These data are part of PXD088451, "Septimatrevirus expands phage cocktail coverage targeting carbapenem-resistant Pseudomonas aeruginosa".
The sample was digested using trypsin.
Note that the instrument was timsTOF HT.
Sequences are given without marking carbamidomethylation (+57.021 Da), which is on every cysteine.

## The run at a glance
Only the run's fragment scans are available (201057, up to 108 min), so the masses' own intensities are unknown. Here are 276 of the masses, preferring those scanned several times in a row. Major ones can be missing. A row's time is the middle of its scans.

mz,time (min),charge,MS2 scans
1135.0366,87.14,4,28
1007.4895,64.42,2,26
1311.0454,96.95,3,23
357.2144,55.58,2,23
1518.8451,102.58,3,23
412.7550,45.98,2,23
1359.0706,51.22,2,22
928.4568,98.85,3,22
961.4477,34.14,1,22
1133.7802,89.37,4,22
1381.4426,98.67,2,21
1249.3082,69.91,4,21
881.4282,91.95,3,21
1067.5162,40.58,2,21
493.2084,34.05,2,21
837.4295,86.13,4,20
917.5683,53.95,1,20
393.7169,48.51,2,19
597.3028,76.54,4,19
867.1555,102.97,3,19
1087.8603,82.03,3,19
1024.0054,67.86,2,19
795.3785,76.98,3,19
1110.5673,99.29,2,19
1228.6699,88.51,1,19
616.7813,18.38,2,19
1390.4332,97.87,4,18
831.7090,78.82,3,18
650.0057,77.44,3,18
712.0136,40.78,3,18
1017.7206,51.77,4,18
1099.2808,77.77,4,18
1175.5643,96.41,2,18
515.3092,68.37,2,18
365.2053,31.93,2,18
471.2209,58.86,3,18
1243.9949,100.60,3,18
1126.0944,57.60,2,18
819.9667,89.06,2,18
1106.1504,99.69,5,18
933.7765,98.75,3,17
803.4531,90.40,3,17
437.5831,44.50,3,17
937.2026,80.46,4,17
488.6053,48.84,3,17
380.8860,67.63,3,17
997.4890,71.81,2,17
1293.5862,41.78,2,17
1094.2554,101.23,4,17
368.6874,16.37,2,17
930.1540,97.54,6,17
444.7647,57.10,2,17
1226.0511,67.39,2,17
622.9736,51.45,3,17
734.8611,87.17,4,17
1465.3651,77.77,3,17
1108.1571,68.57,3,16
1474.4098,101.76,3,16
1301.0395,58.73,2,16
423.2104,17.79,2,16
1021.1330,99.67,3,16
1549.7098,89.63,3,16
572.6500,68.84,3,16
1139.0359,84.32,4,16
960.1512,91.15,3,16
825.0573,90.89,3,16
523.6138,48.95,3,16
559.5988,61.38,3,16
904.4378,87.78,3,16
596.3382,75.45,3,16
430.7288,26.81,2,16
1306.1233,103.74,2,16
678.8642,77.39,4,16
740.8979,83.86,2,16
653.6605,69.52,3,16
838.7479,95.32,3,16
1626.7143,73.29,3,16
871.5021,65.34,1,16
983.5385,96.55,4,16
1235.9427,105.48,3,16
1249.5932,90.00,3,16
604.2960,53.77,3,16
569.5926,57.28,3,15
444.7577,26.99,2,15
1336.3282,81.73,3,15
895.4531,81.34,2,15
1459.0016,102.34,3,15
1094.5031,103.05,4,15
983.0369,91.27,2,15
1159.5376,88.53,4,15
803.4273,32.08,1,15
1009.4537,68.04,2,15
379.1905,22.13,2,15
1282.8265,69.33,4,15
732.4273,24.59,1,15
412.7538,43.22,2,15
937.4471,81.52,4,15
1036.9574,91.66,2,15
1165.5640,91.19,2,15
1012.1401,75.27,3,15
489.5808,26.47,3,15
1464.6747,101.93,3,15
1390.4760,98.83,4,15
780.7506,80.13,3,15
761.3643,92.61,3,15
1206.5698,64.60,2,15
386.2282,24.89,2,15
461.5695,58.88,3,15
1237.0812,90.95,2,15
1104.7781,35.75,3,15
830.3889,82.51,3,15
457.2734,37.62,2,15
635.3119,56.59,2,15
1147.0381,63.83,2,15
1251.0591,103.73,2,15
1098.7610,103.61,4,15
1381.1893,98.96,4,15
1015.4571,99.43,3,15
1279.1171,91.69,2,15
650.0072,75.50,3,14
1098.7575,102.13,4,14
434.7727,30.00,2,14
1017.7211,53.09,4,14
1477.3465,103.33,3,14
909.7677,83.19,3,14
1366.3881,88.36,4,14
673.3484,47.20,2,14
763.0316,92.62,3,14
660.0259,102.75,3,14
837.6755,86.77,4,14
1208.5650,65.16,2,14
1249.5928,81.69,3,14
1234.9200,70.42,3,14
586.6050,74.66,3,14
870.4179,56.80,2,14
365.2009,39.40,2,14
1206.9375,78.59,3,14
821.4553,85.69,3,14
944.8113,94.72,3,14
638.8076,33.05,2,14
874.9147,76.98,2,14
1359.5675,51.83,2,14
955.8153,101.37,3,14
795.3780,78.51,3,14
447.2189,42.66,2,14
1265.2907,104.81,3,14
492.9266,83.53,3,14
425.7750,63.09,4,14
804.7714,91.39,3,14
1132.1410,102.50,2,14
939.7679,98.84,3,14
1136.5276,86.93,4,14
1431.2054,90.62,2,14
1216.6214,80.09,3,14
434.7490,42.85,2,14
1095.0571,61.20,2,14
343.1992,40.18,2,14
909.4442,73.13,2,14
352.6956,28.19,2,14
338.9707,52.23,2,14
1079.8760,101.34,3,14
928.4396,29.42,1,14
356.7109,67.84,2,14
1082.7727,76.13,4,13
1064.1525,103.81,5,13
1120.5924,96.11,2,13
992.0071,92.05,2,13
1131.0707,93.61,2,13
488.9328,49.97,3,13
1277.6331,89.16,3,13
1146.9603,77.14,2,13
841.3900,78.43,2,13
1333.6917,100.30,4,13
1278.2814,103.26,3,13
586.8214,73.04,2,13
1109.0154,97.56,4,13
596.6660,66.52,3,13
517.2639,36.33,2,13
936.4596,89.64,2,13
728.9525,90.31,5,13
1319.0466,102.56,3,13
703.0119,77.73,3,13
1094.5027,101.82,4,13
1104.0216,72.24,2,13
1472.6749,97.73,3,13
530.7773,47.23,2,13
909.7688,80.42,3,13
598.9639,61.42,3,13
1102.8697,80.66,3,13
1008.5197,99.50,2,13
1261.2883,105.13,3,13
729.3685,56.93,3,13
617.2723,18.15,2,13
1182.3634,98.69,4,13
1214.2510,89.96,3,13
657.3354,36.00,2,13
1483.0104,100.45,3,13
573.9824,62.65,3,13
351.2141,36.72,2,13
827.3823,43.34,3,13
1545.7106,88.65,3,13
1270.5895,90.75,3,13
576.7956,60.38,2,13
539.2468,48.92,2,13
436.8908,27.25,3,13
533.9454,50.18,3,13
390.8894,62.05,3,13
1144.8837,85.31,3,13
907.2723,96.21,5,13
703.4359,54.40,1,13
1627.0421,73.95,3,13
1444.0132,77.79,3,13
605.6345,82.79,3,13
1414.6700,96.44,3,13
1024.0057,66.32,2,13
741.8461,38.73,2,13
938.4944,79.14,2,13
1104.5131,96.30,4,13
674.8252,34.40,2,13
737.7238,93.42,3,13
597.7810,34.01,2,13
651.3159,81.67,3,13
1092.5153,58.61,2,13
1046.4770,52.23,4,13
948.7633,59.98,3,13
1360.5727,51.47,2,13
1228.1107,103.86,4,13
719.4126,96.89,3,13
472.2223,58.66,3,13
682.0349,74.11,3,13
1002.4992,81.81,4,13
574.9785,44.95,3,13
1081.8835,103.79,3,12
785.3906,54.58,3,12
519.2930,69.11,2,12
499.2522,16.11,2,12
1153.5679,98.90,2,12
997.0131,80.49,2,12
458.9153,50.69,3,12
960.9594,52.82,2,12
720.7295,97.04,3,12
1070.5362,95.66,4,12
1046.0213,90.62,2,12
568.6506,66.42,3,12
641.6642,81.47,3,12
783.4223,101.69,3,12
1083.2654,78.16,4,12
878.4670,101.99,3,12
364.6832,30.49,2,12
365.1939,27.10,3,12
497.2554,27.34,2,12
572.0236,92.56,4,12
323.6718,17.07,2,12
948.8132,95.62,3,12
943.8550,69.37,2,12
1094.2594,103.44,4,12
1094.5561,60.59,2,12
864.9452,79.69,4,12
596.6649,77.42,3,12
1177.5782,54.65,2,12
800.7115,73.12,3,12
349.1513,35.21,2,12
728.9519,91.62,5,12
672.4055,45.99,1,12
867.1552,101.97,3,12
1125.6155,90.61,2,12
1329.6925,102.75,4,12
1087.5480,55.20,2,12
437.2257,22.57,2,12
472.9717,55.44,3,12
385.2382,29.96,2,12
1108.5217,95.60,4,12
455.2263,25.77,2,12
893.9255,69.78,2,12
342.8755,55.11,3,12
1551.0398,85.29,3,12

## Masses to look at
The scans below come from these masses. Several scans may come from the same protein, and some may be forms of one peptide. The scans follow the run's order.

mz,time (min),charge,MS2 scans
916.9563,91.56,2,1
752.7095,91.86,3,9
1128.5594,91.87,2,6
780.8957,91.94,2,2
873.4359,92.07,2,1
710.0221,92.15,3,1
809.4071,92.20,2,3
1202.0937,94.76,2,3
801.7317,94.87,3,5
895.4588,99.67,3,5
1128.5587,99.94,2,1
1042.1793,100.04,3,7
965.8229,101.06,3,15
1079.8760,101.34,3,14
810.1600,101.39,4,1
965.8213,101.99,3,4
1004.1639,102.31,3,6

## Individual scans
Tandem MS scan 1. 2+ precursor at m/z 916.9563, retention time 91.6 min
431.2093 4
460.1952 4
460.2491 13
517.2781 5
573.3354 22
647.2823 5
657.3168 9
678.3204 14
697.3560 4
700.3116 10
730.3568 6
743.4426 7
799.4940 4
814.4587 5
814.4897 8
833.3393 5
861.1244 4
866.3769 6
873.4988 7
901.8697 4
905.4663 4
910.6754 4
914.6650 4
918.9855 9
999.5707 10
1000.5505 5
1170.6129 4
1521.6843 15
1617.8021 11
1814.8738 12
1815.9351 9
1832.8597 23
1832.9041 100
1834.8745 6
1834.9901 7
Plausible peptides:
1) SQGWSTADWAGIIGDIR: 90%
Peak annotations: y_4 460.2491; y_5 573.3354; b_6 647.2823; b_7-H2O 700.3116; y_7 743.4426; y_8 814.4897; b_8 833.3393; y_9 1000.5505; y_15 1617.8021; parent 1832.9041

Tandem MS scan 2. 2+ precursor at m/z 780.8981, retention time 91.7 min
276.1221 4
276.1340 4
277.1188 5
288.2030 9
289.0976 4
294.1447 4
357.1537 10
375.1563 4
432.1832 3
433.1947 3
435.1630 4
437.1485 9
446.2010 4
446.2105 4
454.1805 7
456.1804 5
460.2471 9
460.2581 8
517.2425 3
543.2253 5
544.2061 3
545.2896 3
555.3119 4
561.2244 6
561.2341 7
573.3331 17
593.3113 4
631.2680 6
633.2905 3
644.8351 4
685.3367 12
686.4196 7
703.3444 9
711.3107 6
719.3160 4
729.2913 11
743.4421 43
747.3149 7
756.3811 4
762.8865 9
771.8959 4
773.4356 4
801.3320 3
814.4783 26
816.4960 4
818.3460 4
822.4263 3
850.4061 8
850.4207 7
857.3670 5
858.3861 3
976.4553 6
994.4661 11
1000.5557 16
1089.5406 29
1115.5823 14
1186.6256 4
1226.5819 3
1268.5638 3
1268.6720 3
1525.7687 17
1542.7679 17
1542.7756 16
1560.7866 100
Relative to scan 1, this peptide measures about 272.12 Da lighter. Recurring here: scan 1's y_4, y_5, y_7, y_8 and y_9. Moved by the same mass: scan 1's b_8 to 561.2341 (b_5 here).
Plausible peptides:
1) WSTADWAGIIGDIR: 99%
Peak annotations: y_2 288.2030; b_3-H2O 357.1537; b_4 446.2010; y_4 460.2471; b_5-H2O 543.2253; b_5 561.2341; y_5 573.3331; y_6 686.4196; a_6 719.3160; b_6-H2O 729.2913; y_7 743.4421; b_6 747.3149; parent-H2O++ 771.8959; y_8 814.4783; b_7 818.3460; b_8-H2O 857.3670; y_9 1000.5557; y_10 1115.5823; y_11 1186.6256; parent 1560.7866

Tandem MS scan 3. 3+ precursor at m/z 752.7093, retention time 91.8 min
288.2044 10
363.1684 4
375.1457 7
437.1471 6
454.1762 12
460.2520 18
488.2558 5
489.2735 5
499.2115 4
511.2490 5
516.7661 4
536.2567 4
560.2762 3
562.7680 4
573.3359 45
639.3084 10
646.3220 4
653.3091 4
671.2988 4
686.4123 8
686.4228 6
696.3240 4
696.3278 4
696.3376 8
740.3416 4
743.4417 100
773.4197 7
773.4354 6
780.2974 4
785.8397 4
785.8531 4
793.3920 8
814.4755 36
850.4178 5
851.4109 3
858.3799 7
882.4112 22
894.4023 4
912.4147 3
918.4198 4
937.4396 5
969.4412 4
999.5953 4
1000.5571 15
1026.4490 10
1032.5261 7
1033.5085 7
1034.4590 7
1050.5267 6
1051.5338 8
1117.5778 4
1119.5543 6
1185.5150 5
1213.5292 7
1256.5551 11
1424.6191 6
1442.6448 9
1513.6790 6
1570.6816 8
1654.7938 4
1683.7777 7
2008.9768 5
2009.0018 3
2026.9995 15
Against scan 1, the neutral mass is about 423.21 Da heavier. Shared peaks include that scan's y_4, y_5, y_7, y_8 and y_9. Shifted by that mass: that scan's b_8 to 1256.5551 (b_12 here).
Plausible peptides:
1) QTPPSQGWSTADWAGIIGDIR: 98%
Peak annotations: y_2 288.2044; y_4 460.2520; b_5 511.2490; y_5 573.3359; b_6 639.3084; int. PPSQGW 653.3091; y_6 686.4228; b_7 696.3278; y_7 743.4417; y_8 814.4755; b_8 882.4112; b_9 969.4412; y_9 1000.5571; b_12 1256.5551; b_13-H2O 1424.6191; b_13 1442.6448; b_14 1513.6790; b_15 1570.6816; b_16 1683.7777; y_19-H2O 2008.9768; y_19 2026.9995

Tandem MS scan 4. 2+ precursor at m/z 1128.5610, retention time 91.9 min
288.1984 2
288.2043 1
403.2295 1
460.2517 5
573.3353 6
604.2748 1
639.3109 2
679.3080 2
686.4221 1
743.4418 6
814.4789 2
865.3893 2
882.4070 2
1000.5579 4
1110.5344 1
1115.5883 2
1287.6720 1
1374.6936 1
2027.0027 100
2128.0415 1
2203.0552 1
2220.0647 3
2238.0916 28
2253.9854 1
The same neutral mass as scan 3, in a different charge state and at about the same time. Recurring here: scan 3's y_2, y_4, y_5, y_6, y_7, y_8, y_9 and y_19.
Plausible peptides:
1) QTPPSQGWSTADWAGIIGDIR: 99%
Peak annotations: y_2 288.2043; y_3 403.2295; y_4 460.2517; y_5 573.3353; b_6 639.3109; b_7-NH3 679.3080; y_6 686.4221; y_7 743.4418; y_8 814.4789; b_8-NH3 865.3893; b_8 882.4070; y_9 1000.5579; y_10 1115.5883; y_12 1287.6720; y_13 1374.6936; y_19 2027.0027; y_20 2128.0415

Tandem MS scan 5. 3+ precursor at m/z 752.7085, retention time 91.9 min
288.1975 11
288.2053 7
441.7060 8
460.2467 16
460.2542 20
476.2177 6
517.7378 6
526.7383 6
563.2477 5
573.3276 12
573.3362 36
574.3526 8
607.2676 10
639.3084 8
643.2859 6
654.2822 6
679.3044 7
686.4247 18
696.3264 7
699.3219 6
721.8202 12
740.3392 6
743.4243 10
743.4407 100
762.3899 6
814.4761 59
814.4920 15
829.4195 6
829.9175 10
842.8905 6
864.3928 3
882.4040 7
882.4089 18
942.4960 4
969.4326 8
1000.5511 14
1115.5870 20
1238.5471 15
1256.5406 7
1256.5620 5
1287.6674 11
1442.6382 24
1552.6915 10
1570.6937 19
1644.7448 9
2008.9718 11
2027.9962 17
Same precursor as scan 3 and at about the same time. Shared peaks include scan 3's b_15, y_2, y_4, y_5, y_6, y_7, y_8 and y_9.
Plausible peptides:
1) QTPPSQGWSTADWAGIIGDIR: 99%
Peak annotations: y_2 288.2053; y_4 460.2542; y_5 573.3362; b_6 639.3084; int. PSQGWS 643.2859; b_7-NH3 679.3044; y_6 686.4247; b_7 696.3264; y_7 743.4407; y_8 814.4761; b_8-H2O 864.3928; b_8 882.4089; b_9 969.4326; y_9 1000.5511; y_10 1115.5870; b_12-H2O 1238.5471; b_12 1256.5620; y_12 1287.6674; b_13 1442.6382; b_15-H2O 1552.6915; b_15 1570.6937; y_19-H2O 2008.9718

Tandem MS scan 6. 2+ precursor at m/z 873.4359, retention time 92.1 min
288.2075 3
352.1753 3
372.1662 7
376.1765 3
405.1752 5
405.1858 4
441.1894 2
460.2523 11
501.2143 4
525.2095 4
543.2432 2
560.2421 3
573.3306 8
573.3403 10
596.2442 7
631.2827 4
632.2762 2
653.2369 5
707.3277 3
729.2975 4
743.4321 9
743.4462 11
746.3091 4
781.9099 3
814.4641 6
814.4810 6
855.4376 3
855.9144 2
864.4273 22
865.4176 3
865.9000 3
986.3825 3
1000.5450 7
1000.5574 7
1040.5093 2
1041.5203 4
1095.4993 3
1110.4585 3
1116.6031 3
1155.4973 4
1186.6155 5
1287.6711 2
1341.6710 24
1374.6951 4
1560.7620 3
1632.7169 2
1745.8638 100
Relative to scan 1, the neutral mass is about 87.04 Da lighter. The peaks in common include that scan's y_4, y_5, y_7, y_8 and y_9. Shifted by that mass: that scan's b_6 to 560.2421 (b_5 here), b_8 to 746.3091 (b_7 here).
Plausible peptides:
1) QGWSTADWAGIIGDIR: 99%
Peak annotations: y_2 288.2075; b_3 372.1662; b_4-H2O 441.1894; y_4 460.2523; b_5 560.2421; y_5 573.3403; b_6 631.2827; b_7-NH3 729.2975; y_7 743.4462; b_7 746.3091; y_8 814.4810; parent-H2O++ 864.4273; b_9-NH3 986.3825; y_9 1000.5574; y_11 1186.6155; y_12 1287.6711; y_13 1374.6951; y_14 1560.7620; parent 1745.8638

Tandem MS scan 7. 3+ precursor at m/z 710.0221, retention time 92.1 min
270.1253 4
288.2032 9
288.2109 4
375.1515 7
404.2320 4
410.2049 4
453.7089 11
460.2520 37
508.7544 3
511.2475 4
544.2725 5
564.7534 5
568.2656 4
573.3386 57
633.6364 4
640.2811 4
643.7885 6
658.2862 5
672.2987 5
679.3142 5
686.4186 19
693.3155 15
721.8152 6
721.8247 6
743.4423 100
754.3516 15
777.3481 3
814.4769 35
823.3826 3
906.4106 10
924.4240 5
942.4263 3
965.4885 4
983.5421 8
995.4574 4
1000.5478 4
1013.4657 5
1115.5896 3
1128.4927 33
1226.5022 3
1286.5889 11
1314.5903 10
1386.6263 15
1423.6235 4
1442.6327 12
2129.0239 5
Relative to scan 5, the neutral mass is about 128.06 Da lighter. The peaks in common include that scan's y_2, y_4, y_5, y_6, y_7, y_8, y_9 and y_10. Moved by the same mass: scan 5's b_6 to 511.2475 (b_5 here), b_7 to 568.2656 (b_6 here), b_8 to 754.3516 (b_7 here), b_12 to 1128.4927 (b_11 here), b_13 to 1314.5903 (b_12 here).
Plausible peptides:
1) TPPSQGWSTADWAGIIGDIR: 98%
Peak annotations: y_2 288.2032; int. STAD 375.1515; int. PPSQ 410.2049; y_4 460.2520; b_5 511.2475; b_6 568.2656; y_5 573.3386; y_6 686.4186; y_7 743.4423; b_7 754.3516; y_8 814.4769; b_8-H2O 823.3826; b_9-H2O 924.4240; b_9 942.4263; y_18++ 965.4885; y_9-NH3 983.5421; b_10-H2O 995.4574; y_9 1000.5478; b_10 1013.4657; y_10 1115.5896; b_11 1128.4927; b_12 1314.5903; b_14 1442.6327

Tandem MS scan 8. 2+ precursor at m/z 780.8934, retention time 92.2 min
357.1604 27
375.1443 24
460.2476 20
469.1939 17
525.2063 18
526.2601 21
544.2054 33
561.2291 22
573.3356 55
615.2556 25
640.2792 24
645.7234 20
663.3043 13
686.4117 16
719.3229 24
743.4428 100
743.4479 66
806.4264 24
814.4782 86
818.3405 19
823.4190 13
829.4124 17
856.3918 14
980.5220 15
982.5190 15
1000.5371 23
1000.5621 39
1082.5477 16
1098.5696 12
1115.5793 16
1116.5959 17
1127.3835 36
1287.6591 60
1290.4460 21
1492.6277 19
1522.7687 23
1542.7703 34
The same precursor as scan 2 and at about the same time. Recurring here: scan 2's b_7, y_4, y_5, y_6, y_7, y_8, y_9 and y_10.
Plausible peptides:
1) WSTADWAGIIGDIR: 99%
Peak annotations: b_3-H2O 357.1604; y_4 460.2476; b_5 561.2291; y_5 573.3356; y_6 686.4117; y_7 743.4428; y_8 814.4782; b_7 818.3405; y_9 1000.5621; y_10-NH3 1098.5696; y_10 1115.5793; y_12 1287.6591

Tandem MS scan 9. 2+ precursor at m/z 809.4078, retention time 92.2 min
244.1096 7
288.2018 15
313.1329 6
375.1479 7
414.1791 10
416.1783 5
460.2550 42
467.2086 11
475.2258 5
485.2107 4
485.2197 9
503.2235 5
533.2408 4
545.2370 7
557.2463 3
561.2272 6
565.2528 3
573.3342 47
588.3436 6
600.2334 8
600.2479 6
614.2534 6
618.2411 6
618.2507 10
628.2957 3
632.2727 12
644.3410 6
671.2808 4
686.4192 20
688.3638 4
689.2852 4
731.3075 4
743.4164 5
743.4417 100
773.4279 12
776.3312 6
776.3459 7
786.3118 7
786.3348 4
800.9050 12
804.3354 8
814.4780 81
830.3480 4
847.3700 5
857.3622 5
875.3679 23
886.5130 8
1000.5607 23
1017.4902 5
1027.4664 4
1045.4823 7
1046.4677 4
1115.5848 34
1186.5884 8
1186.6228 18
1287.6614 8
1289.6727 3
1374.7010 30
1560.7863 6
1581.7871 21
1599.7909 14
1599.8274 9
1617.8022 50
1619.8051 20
Relative to scan 2, the neutral mass is about 57.02 Da heavier. Recurring here: that scan's y_4, y_5, y_6, y_7, y_8, y_9, y_10 and y_11. Moved by the same mass: that scan's b_4 to 503.2235 (b_5 here), b_5 to 618.2507 (b_6 here), b_6 to 804.3354 (b_7 here), b_7 to 875.3679 (b_8 here).
Plausible peptides:
1) GWSTADWAGIIGDIR: 99%
Peak annotations: b_2 244.1096; y_2 288.2018; b_3-H2O 313.1329; b_4-H2O 414.1791; y_4 460.2550; b_5-H2O 485.2107; b_5 503.2235; y_5 573.3342; b_6-H2O 600.2479; b_6 618.2507; y_12++ 644.3410; y_6 686.4192; y_7 743.4417; a_7 776.3312; b_7-H2O 786.3118; parent-NH3++ 800.9050; b_7 804.3354; y_8 814.4780; a_8 847.3700; b_8-H2O 857.3622; b_8 875.3679; y_9 1000.5607; b_10-H2O 1027.4664; b_10 1045.4823; y_10 1115.5848; y_11 1186.6228; y_12 1287.6614; y_13 1374.7010; y_14 1560.7863; parent 1617.8022

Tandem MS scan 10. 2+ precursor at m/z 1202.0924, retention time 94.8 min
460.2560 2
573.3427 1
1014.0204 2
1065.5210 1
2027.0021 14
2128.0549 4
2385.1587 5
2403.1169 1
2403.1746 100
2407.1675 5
Relative to scan 4, this peptide measures about 147.06 Da heavier. Shared peaks include that scan's y_4, y_5, y_19 and y_20.
Plausible peptides:
1) FQTPPSQGWSTADWAGIIGDIR: 60%
Peak annotations: y_4 460.2560; y_5 573.3427; y_19++ 1014.0204; y_19 2027.0021; y_20 2128.0549

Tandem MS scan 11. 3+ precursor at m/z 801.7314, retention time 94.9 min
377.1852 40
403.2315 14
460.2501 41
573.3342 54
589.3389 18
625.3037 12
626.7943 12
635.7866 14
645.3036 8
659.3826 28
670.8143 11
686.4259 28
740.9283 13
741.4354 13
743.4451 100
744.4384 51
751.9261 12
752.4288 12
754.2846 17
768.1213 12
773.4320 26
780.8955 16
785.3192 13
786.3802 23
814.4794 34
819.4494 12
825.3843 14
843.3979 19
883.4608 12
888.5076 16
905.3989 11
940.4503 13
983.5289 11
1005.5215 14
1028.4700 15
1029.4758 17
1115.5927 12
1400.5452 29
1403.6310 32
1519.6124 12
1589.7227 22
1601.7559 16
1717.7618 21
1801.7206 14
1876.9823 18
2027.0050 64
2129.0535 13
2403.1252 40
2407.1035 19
Compared with scan 4, this peptide measures about 147.06 Da heavier. Shared peaks include that scan's y_3, y_4, y_5, y_6, y_7, y_8, y_10 and y_19. Moved by the same mass: scan 4's b_6 to 786.3802 (b_7 here), b_8 to 1029.4758 (b_9 here).
Plausible peptides:
1) FQTPPSQGWSTADWAGIIGDIR: 99%
Peak annotations: b_3 377.1852; y_3 403.2315; y_4 460.2501; y_5 573.3342; y_6 686.4259; y_7 743.4451; y_14++ 780.8955; b_7 786.3802; y_8 814.4794; b_8-H2O 825.3843; b_8 843.3979; y_9-NH3 983.5289; b_9 1029.4758; y_10 1115.5927; b_13 1403.6310; b_14 1589.7227; b_16 1717.7618; y_19 2027.0050

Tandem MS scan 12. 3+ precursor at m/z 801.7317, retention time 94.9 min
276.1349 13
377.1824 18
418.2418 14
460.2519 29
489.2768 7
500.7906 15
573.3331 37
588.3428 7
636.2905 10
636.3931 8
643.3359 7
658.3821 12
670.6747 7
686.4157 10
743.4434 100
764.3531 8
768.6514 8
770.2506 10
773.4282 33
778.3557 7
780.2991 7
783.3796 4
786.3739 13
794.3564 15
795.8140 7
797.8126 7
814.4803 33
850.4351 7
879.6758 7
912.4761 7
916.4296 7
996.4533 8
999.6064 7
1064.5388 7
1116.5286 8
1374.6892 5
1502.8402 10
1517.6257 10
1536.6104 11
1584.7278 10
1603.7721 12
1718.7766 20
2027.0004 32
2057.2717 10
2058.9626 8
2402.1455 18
Same precursor as scan 11 and at about the same time. The peaks in common include scan 11's b_3, b_7, y_4, y_5, y_6, y_7, y_8 and y_19.
Plausible peptides:
1) FQTPPSQGWSTADWAGIIGDIR: 99%
Peak annotations: b_2 276.1349; b_3 377.1824; y_4 460.2519; y_9++ 500.7906; y_5 573.3331; y_6 686.4157; y_7 743.4434; b_7 786.3739; y_8 814.4803; y_20++ 1064.5388; b_10 1116.5286; y_13 1374.6892; y_19 2027.0004

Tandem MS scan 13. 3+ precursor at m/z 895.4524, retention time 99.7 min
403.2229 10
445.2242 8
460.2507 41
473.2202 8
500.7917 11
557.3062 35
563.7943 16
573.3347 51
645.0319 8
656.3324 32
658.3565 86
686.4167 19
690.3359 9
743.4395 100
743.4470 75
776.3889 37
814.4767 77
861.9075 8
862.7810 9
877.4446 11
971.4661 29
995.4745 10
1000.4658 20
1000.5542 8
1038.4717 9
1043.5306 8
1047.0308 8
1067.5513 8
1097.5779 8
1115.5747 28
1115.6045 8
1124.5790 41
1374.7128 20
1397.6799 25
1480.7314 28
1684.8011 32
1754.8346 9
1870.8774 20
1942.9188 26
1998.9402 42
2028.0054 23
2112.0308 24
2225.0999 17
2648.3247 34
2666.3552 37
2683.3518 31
Relative to scan 12, this peptide measures about 281.16 Da heavier. The peaks in common include scan 12's y_4, y_5, y_6, y_7, y_8 and y_13. Shifted by that mass: that scan's b_2 to 557.3062 (b_5 here), b_3 to 658.3565 (b_6 here), b_7 to 1067.5513 (b_10 here), b_10 to 1397.6799 (b_13 here).
Plausible peptides:
1) LPAFQTPPSQGWSTADWAGIIGDIR: 99%
Peak annotations: y_3 403.2229; y_4 460.2507; b_5 557.3062; y_5 573.3347; b_6 658.3565; y_6 686.4167; y_7 743.4395; y_8 814.4767; y_9 1000.5542; b_10 1067.5513; y_10-H2O 1097.5779; y_10 1115.5747; b_11 1124.5790; y_13 1374.7128; b_13 1397.6799; b_14-H2O 1480.7314; b_16 1684.8011; b_17 1870.8774; b_19 1998.9402; b_20 2112.0308; b_21 2225.0999

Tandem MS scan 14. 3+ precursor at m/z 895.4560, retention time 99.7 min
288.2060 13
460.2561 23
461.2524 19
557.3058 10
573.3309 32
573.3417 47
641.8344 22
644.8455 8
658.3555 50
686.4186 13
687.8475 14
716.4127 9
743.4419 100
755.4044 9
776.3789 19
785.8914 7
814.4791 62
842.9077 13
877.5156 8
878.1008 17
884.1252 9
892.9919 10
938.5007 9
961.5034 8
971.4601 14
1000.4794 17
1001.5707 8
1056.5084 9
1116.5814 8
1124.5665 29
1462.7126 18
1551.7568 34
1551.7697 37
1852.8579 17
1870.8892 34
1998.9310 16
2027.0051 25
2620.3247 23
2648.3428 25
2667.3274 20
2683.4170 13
Same precursor as scan 13 and at about the same time. Recurring here: scan 13's b_11, b_17, b_19, y_4, y_5, y_6, y_7 and y_8.
Plausible peptides:
1) LPAFQTPPSQGWSTADWAGIIGDIR: 90%
Peak annotations: y_2 288.2060; y_4 460.2561; b_5 557.3058; y_5 573.3309; b_6 658.3555; y_6 686.4186; y_13++ 687.8475; y_7 743.4419; b_7 755.4044; y_8 814.4791; b_11 1124.5665; b_15-H2O 1551.7568; b_17-H2O 1852.8579; b_17 1870.8892; b_19 1998.9310; y_19 2027.0051

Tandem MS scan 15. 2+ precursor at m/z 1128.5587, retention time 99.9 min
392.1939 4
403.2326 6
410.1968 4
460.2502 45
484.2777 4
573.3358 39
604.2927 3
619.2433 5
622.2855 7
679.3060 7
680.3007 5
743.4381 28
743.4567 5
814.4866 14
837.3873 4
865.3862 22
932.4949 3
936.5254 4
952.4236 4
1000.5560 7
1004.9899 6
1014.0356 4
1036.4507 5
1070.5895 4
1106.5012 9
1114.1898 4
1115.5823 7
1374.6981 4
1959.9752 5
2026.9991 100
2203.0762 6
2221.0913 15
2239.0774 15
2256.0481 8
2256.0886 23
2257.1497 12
The same neutral mass as scan 5, at another charge, but 8 min later. Recurring here: scan 5's y_4, y_5, y_7, y_8, y_9 and y_10.
Plausible peptides:
1) QTPPSQGWSTADWAGIIGDIR: 90%
Peak annotations: y_3 403.2326; y_4 460.2502; y_5 573.3358; b_6-NH3 622.2855; b_7-NH3 679.3060; y_7 743.4381; y_8 814.4866; b_8-NH3 865.3862; b_9-NH3 952.4236; y_9 1000.5560; y_19-H2O++ 1004.9899; y_10 1115.5823; y_13 1374.6981; y_19 2026.9991; parent 2256.0886

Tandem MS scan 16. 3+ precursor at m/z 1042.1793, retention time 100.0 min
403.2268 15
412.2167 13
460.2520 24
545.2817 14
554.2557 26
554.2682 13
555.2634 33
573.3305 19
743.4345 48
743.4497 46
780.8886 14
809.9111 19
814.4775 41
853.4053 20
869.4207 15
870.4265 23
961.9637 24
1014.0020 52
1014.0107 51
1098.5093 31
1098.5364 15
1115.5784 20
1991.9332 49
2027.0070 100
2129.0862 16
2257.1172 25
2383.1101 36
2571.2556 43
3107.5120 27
Against scan 14, this peptide measures about 440.17 Da heavier. The peaks in common include that scan's y_4, y_5, y_7, y_8 and y_19. Shifted by that mass: scan 14's b_6 to 1098.5093 (b_10 here).
Plausible peptides:
1) NDPNLPAFQTPPSQGWSTADWAGIIGDIR: 90%
Peak annotations: y_3 403.2268; y_4 460.2520; b_5 554.2557; y_5 573.3305; y_7 743.4345; y_14++ 780.8886; y_8 814.4775; b_8 869.4207; y_19++ 1014.0020; b_10 1098.5093; y_10-NH3 1098.5364; y_10 1115.5784; b_19-H2O 1991.9332; y_19 2027.0070; y_24 2571.2556

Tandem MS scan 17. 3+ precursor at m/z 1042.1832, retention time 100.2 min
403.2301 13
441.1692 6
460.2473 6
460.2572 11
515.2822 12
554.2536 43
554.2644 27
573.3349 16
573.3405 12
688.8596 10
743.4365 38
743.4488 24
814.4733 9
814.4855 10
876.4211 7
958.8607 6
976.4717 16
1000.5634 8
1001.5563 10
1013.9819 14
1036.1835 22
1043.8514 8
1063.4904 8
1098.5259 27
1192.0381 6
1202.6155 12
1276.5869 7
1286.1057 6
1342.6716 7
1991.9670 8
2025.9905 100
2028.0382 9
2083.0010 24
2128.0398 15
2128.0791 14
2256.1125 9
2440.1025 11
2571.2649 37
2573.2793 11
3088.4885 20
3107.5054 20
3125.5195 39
Same precursor as scan 16 and at about the same time. Recurring here: scan 16's b_5, b_10, y_3, y_4, y_5, y_7, y_8 and y_24.
Plausible peptides:
1) NDPNLPAFQTPPSQGWSTADWAGIIGDIR: 90%
Peak annotations: y_3 403.2301; b_4 441.1692; y_4 460.2473; b_5 554.2536; y_5 573.3349; y_7 743.4365; y_8 814.4733; y_9 1000.5634; parent-H2O+++ 1036.1835; b_10 1098.5259; y_25++ 1342.6716; y_20 2128.0398; y_21 2256.1125; y_24 2571.2649

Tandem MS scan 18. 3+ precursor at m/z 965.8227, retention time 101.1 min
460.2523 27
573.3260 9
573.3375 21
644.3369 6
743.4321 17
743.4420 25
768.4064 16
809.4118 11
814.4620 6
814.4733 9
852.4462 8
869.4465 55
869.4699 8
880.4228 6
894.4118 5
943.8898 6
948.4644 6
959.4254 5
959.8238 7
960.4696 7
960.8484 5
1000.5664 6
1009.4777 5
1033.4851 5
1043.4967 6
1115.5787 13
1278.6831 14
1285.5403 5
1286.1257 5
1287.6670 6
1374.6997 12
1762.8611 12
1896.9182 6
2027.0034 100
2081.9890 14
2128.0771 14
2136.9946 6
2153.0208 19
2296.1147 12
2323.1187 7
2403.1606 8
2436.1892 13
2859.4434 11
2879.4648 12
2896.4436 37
Compared with scan 14, the neutral mass is about 211.10 Da heavier. Recurring here: scan 14's y_4, y_5, y_7, y_8 and y_19. Moved by the same mass: scan 14's b_5 to 768.4064 (b_7 here), b_6 to 869.4465 (b_8 here), b_17 to 2081.9890 (b_19 here).
Plausible peptides:
1) PNLPAFQTPPSQGWSTADWAGIIGDIR: 99%
Peak annotations: y_4 460.2523; y_5 573.3375; y_12++ 644.3369; y_7 743.4420; b_7 768.4064; y_15++ 809.4118; y_8 814.4733; b_8 869.4465; parent-H2O+++ 959.8238; y_9 1000.5664; y_10 1115.5787; y_24++ 1286.1257; y_12 1287.6670; y_13 1374.6997; b_17-H2O 1762.8611; y_19 2027.0034; b_19 2081.9890; y_20 2128.0771; b_20 2153.0208; b_22 2323.1187; y_22 2403.1606; b_23 2436.1892

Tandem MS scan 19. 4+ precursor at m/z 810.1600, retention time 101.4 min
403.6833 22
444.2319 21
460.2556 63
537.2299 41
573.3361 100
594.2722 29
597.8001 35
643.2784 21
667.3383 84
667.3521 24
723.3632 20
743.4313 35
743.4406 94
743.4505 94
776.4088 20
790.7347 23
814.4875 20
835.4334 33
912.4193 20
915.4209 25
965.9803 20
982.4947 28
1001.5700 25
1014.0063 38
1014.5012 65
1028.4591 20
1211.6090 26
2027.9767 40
Against scan 17, this peptide measures about 113.08 Da heavier. Shared peaks include scan 17's y_4, y_5, y_7 and y_8. Shifted by that mass: that scan's b_5 to 667.3383 (b_6 here), b_10 to 1211.6090 (b_11 here).
Plausible peptides:
1) LNDPNLPAFQTPPSQGWSTADWAGIIGDIR: 90%
Peak annotations: y_4 460.2556; b_5-NH3 537.2299; y_5 573.3361; b_6 667.3383; y_7 743.4406; y_8 814.4875; b_8 835.4334; b_9 982.4947; y_19++ 1014.0063; y_19++ isotope 1014.5012; b_11 1211.6090

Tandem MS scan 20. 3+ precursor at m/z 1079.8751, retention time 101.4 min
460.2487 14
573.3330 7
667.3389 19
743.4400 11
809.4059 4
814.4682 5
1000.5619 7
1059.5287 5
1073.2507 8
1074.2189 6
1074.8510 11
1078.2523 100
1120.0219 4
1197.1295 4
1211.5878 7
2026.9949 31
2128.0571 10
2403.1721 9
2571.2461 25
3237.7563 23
Same neutral mass as scan 19, in a different charge state and at about the same time. Recurring here: that scan's b_6, b_11, y_4, y_5 and y_7.
Plausible peptides:
1) LNDPNLPAFQTPPSQGWSTADWAGIIGDIR: 90%
Peak annotations: y_4 460.2487; y_5 573.3330; b_6 667.3389; y_7 743.4400; y_15++ 809.4059; y_8 814.4682; y_9 1000.5619; y_21-NH3++ 1120.0219; b_11 1211.5878; y_19 2026.9949; y_20 2128.0571; y_22 2403.1721; y_24 2571.2461

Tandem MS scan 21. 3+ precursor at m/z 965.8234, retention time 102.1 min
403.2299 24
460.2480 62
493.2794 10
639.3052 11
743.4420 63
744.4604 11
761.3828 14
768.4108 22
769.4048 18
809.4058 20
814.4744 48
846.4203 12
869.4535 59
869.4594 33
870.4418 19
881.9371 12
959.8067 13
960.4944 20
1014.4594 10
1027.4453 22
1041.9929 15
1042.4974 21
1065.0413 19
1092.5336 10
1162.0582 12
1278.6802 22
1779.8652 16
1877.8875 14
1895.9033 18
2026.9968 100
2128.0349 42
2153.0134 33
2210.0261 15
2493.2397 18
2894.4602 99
The same precursor as scan 18. The peaks in common include that scan's b_8, b_20, y_4, y_7, y_8, y_15++, y_19 and y_20.
Plausible peptides:
1) PNLPAFQTPPSQGWSTADWAGIIGDIR: 90%
Peak annotations: y_3 403.2299; y_4 460.2480; b_5 493.2794; y_7 743.4420; b_7 768.4108; y_15++ 809.4058; y_8 814.4744; b_8 869.4535; parent-H2O+++ 959.8067; b_18-H2O 1877.8875; b_18 1895.9033; y_19 2026.9968; y_20 2128.0349; b_20 2153.0134; b_21 2210.0261; b_24 2493.2397

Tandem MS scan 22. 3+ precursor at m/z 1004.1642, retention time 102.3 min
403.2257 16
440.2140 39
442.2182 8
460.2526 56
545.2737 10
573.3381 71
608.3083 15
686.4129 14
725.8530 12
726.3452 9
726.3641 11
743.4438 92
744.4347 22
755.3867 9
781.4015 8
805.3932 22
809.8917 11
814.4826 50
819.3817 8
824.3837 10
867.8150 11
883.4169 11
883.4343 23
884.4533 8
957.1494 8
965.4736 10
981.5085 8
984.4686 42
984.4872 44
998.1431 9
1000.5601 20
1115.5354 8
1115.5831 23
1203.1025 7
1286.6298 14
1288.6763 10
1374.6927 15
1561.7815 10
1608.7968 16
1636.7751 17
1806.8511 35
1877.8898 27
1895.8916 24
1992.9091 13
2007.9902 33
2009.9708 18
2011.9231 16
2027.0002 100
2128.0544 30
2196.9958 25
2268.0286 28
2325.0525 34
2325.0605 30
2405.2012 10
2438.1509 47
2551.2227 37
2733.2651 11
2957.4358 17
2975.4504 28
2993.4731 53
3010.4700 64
Relative to scan 16, this peptide measures about 114.05 Da lighter. Shared peaks include scan 16's y_3, y_4, y_5, y_7, y_8, y_10 and y_19. Moved by the same mass: that scan's b_5 to 440.2140 (b_4 here), b_8 to 755.3867 (b_7 here).
Plausible peptides:
1) DPNLPAFQTPPSQGWSTADWAGIIGDIR: 99%
Peak annotations: y_3 403.2257; b_4 440.2140; y_4 460.2526; int. PAFQT 545.2737; y_5 573.3381; b_6 608.3083; y_6 686.4129; y_7 743.4438; b_7 755.3867; y_8 814.4826; b_8 883.4343; y_18++ 965.4736; b_9 984.4872; parent-H2O+++ 998.1431; y_9 1000.5601; y_10 1115.5831; y_13 1374.6927; b_15 1636.7751; b_17-H2O 1806.8511; b_18-H2O 1877.8898; b_18 1895.8916; b_19-H2O 1992.9091; y_19-NH3 2009.9708; y_19 2027.0002; y_20 2128.0544; b_20 2196.9958; b_21 2268.0286; b_22 2325.0605; b_23 2438.1509; b_24 2551.2227; parent 3010.4700

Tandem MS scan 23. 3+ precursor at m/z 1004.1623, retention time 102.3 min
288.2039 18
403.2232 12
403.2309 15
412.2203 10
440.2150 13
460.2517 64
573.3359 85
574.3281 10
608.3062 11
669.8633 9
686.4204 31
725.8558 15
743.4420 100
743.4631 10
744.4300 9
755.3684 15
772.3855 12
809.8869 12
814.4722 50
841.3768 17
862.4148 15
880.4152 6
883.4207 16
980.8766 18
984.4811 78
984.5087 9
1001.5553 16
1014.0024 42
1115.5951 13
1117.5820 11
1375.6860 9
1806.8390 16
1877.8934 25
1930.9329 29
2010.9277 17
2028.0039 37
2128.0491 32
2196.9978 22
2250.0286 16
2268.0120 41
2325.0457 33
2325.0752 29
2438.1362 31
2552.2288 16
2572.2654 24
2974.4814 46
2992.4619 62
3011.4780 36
Same precursor as scan 22 and at about the same time. The peaks in common include scan 22's y_3, y_4, y_5, y_6, y_7, y_8, y_10 and y_20.
Plausible peptides:
1) DPNLPAFQTPPSQGWSTADWAGIIGDIR: 99%
Peak annotations: y_2 288.2039; y_3 403.2309; a_4 412.2203; b_4 440.2150; y_4 460.2517; y_5 573.3359; b_6 608.3062; y_6 686.4204; y_7 743.4420; b_7 755.3684; y_14-NH3++ 772.3855; y_8 814.4722; b_9 984.4811; y_19++ 1014.0024; y_10 1115.5951; b_17-H2O 1806.8390; b_18-H2O 1877.8934; b_19 2010.9277; y_20 2128.0491; b_20 2196.9978; b_21-H2O 2250.0286; b_22 2325.0457; b_23 2438.1362

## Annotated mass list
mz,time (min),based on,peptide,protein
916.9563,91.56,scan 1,SQGWSTADWAGIIGDIR,Capsid and scaffold protein (A0A6M4B771)
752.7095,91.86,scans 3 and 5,QTPPSQGWSTADWAGIIGDIR,Capsid and scaffold protein (A0A6M4B771)
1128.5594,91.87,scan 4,QTPPSQGWSTADWAGIIGDIR,Capsid and scaffold protein (A0A6M4B771)
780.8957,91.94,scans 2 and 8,WSTADWAGIIGDIR,Capsid and scaffold protein (A0A6M4B771)
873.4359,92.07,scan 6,QGWSTADWAGIIGDIR,Capsid and scaffold protein (A0A6M4B771)
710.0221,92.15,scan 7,TPPSQGWSTADWAGIIGDIR,Capsid and scaffold protein (A0A6M4B771)
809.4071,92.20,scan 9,GWSTADWAGIIGDIR,Capsid and scaffold protein (A0A6M4B771)
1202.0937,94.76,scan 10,FQTPPSQGWSTADWAGIIGDIR (uncertain),"Capsid and scaffold protein (A0A6M4B771), if the peptide is right"
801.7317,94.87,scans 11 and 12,FQTPPSQGWSTADWAGIIGDIR,Capsid and scaffold protein (A0A6M4B771)
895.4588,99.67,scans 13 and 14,LPAFQTPPSQGWSTADWAGIIGDIR,Capsid and scaffold protein (A0A6M4B771)
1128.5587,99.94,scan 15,QTPPSQGWSTADWAGIIGDIR,Capsid and scaffold protein (A0A6M4B771)
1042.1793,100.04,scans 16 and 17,NDPNLPAFQTPPSQGWSTADWAGIIGDIR,Capsid and scaffold protein (A0A6M4B771)
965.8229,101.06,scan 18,PNLPAFQTPPSQGWSTADWAGIIGDIR,Capsid and scaffold protein (A0A6M4B771)
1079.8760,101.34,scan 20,LNDPNLPAFQTPPSQGWSTADWAGIIGDIR,Capsid and scaffold protein (A0A6M4B771)
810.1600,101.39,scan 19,LNDPNLPAFQTPPSQGWSTADWAGIIGDIR,Capsid and scaffold protein (A0A6M4B771)
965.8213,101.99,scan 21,PNLPAFQTPPSQGWSTADWAGIIGDIR,Capsid and scaffold protein (A0A6M4B771)
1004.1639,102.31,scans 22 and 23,DPNLPAFQTPPSQGWSTADWAGIIGDIR,Capsid and scaffold protein (A0A6M4B771)

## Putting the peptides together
- Scans 1, 2, 3, 4, 5, 6, 7, 8, 9, 11, 12, 13, 14, 15, 16, 17, 18, 19, 20, 21, 22 and 23: 12 peptides of Capsid and scaffold protein (A0A6M4B771, Pseudomonas phage Epa15). These scans cover residues 211-240 of its 382 residues. Scan 10 may belong here too.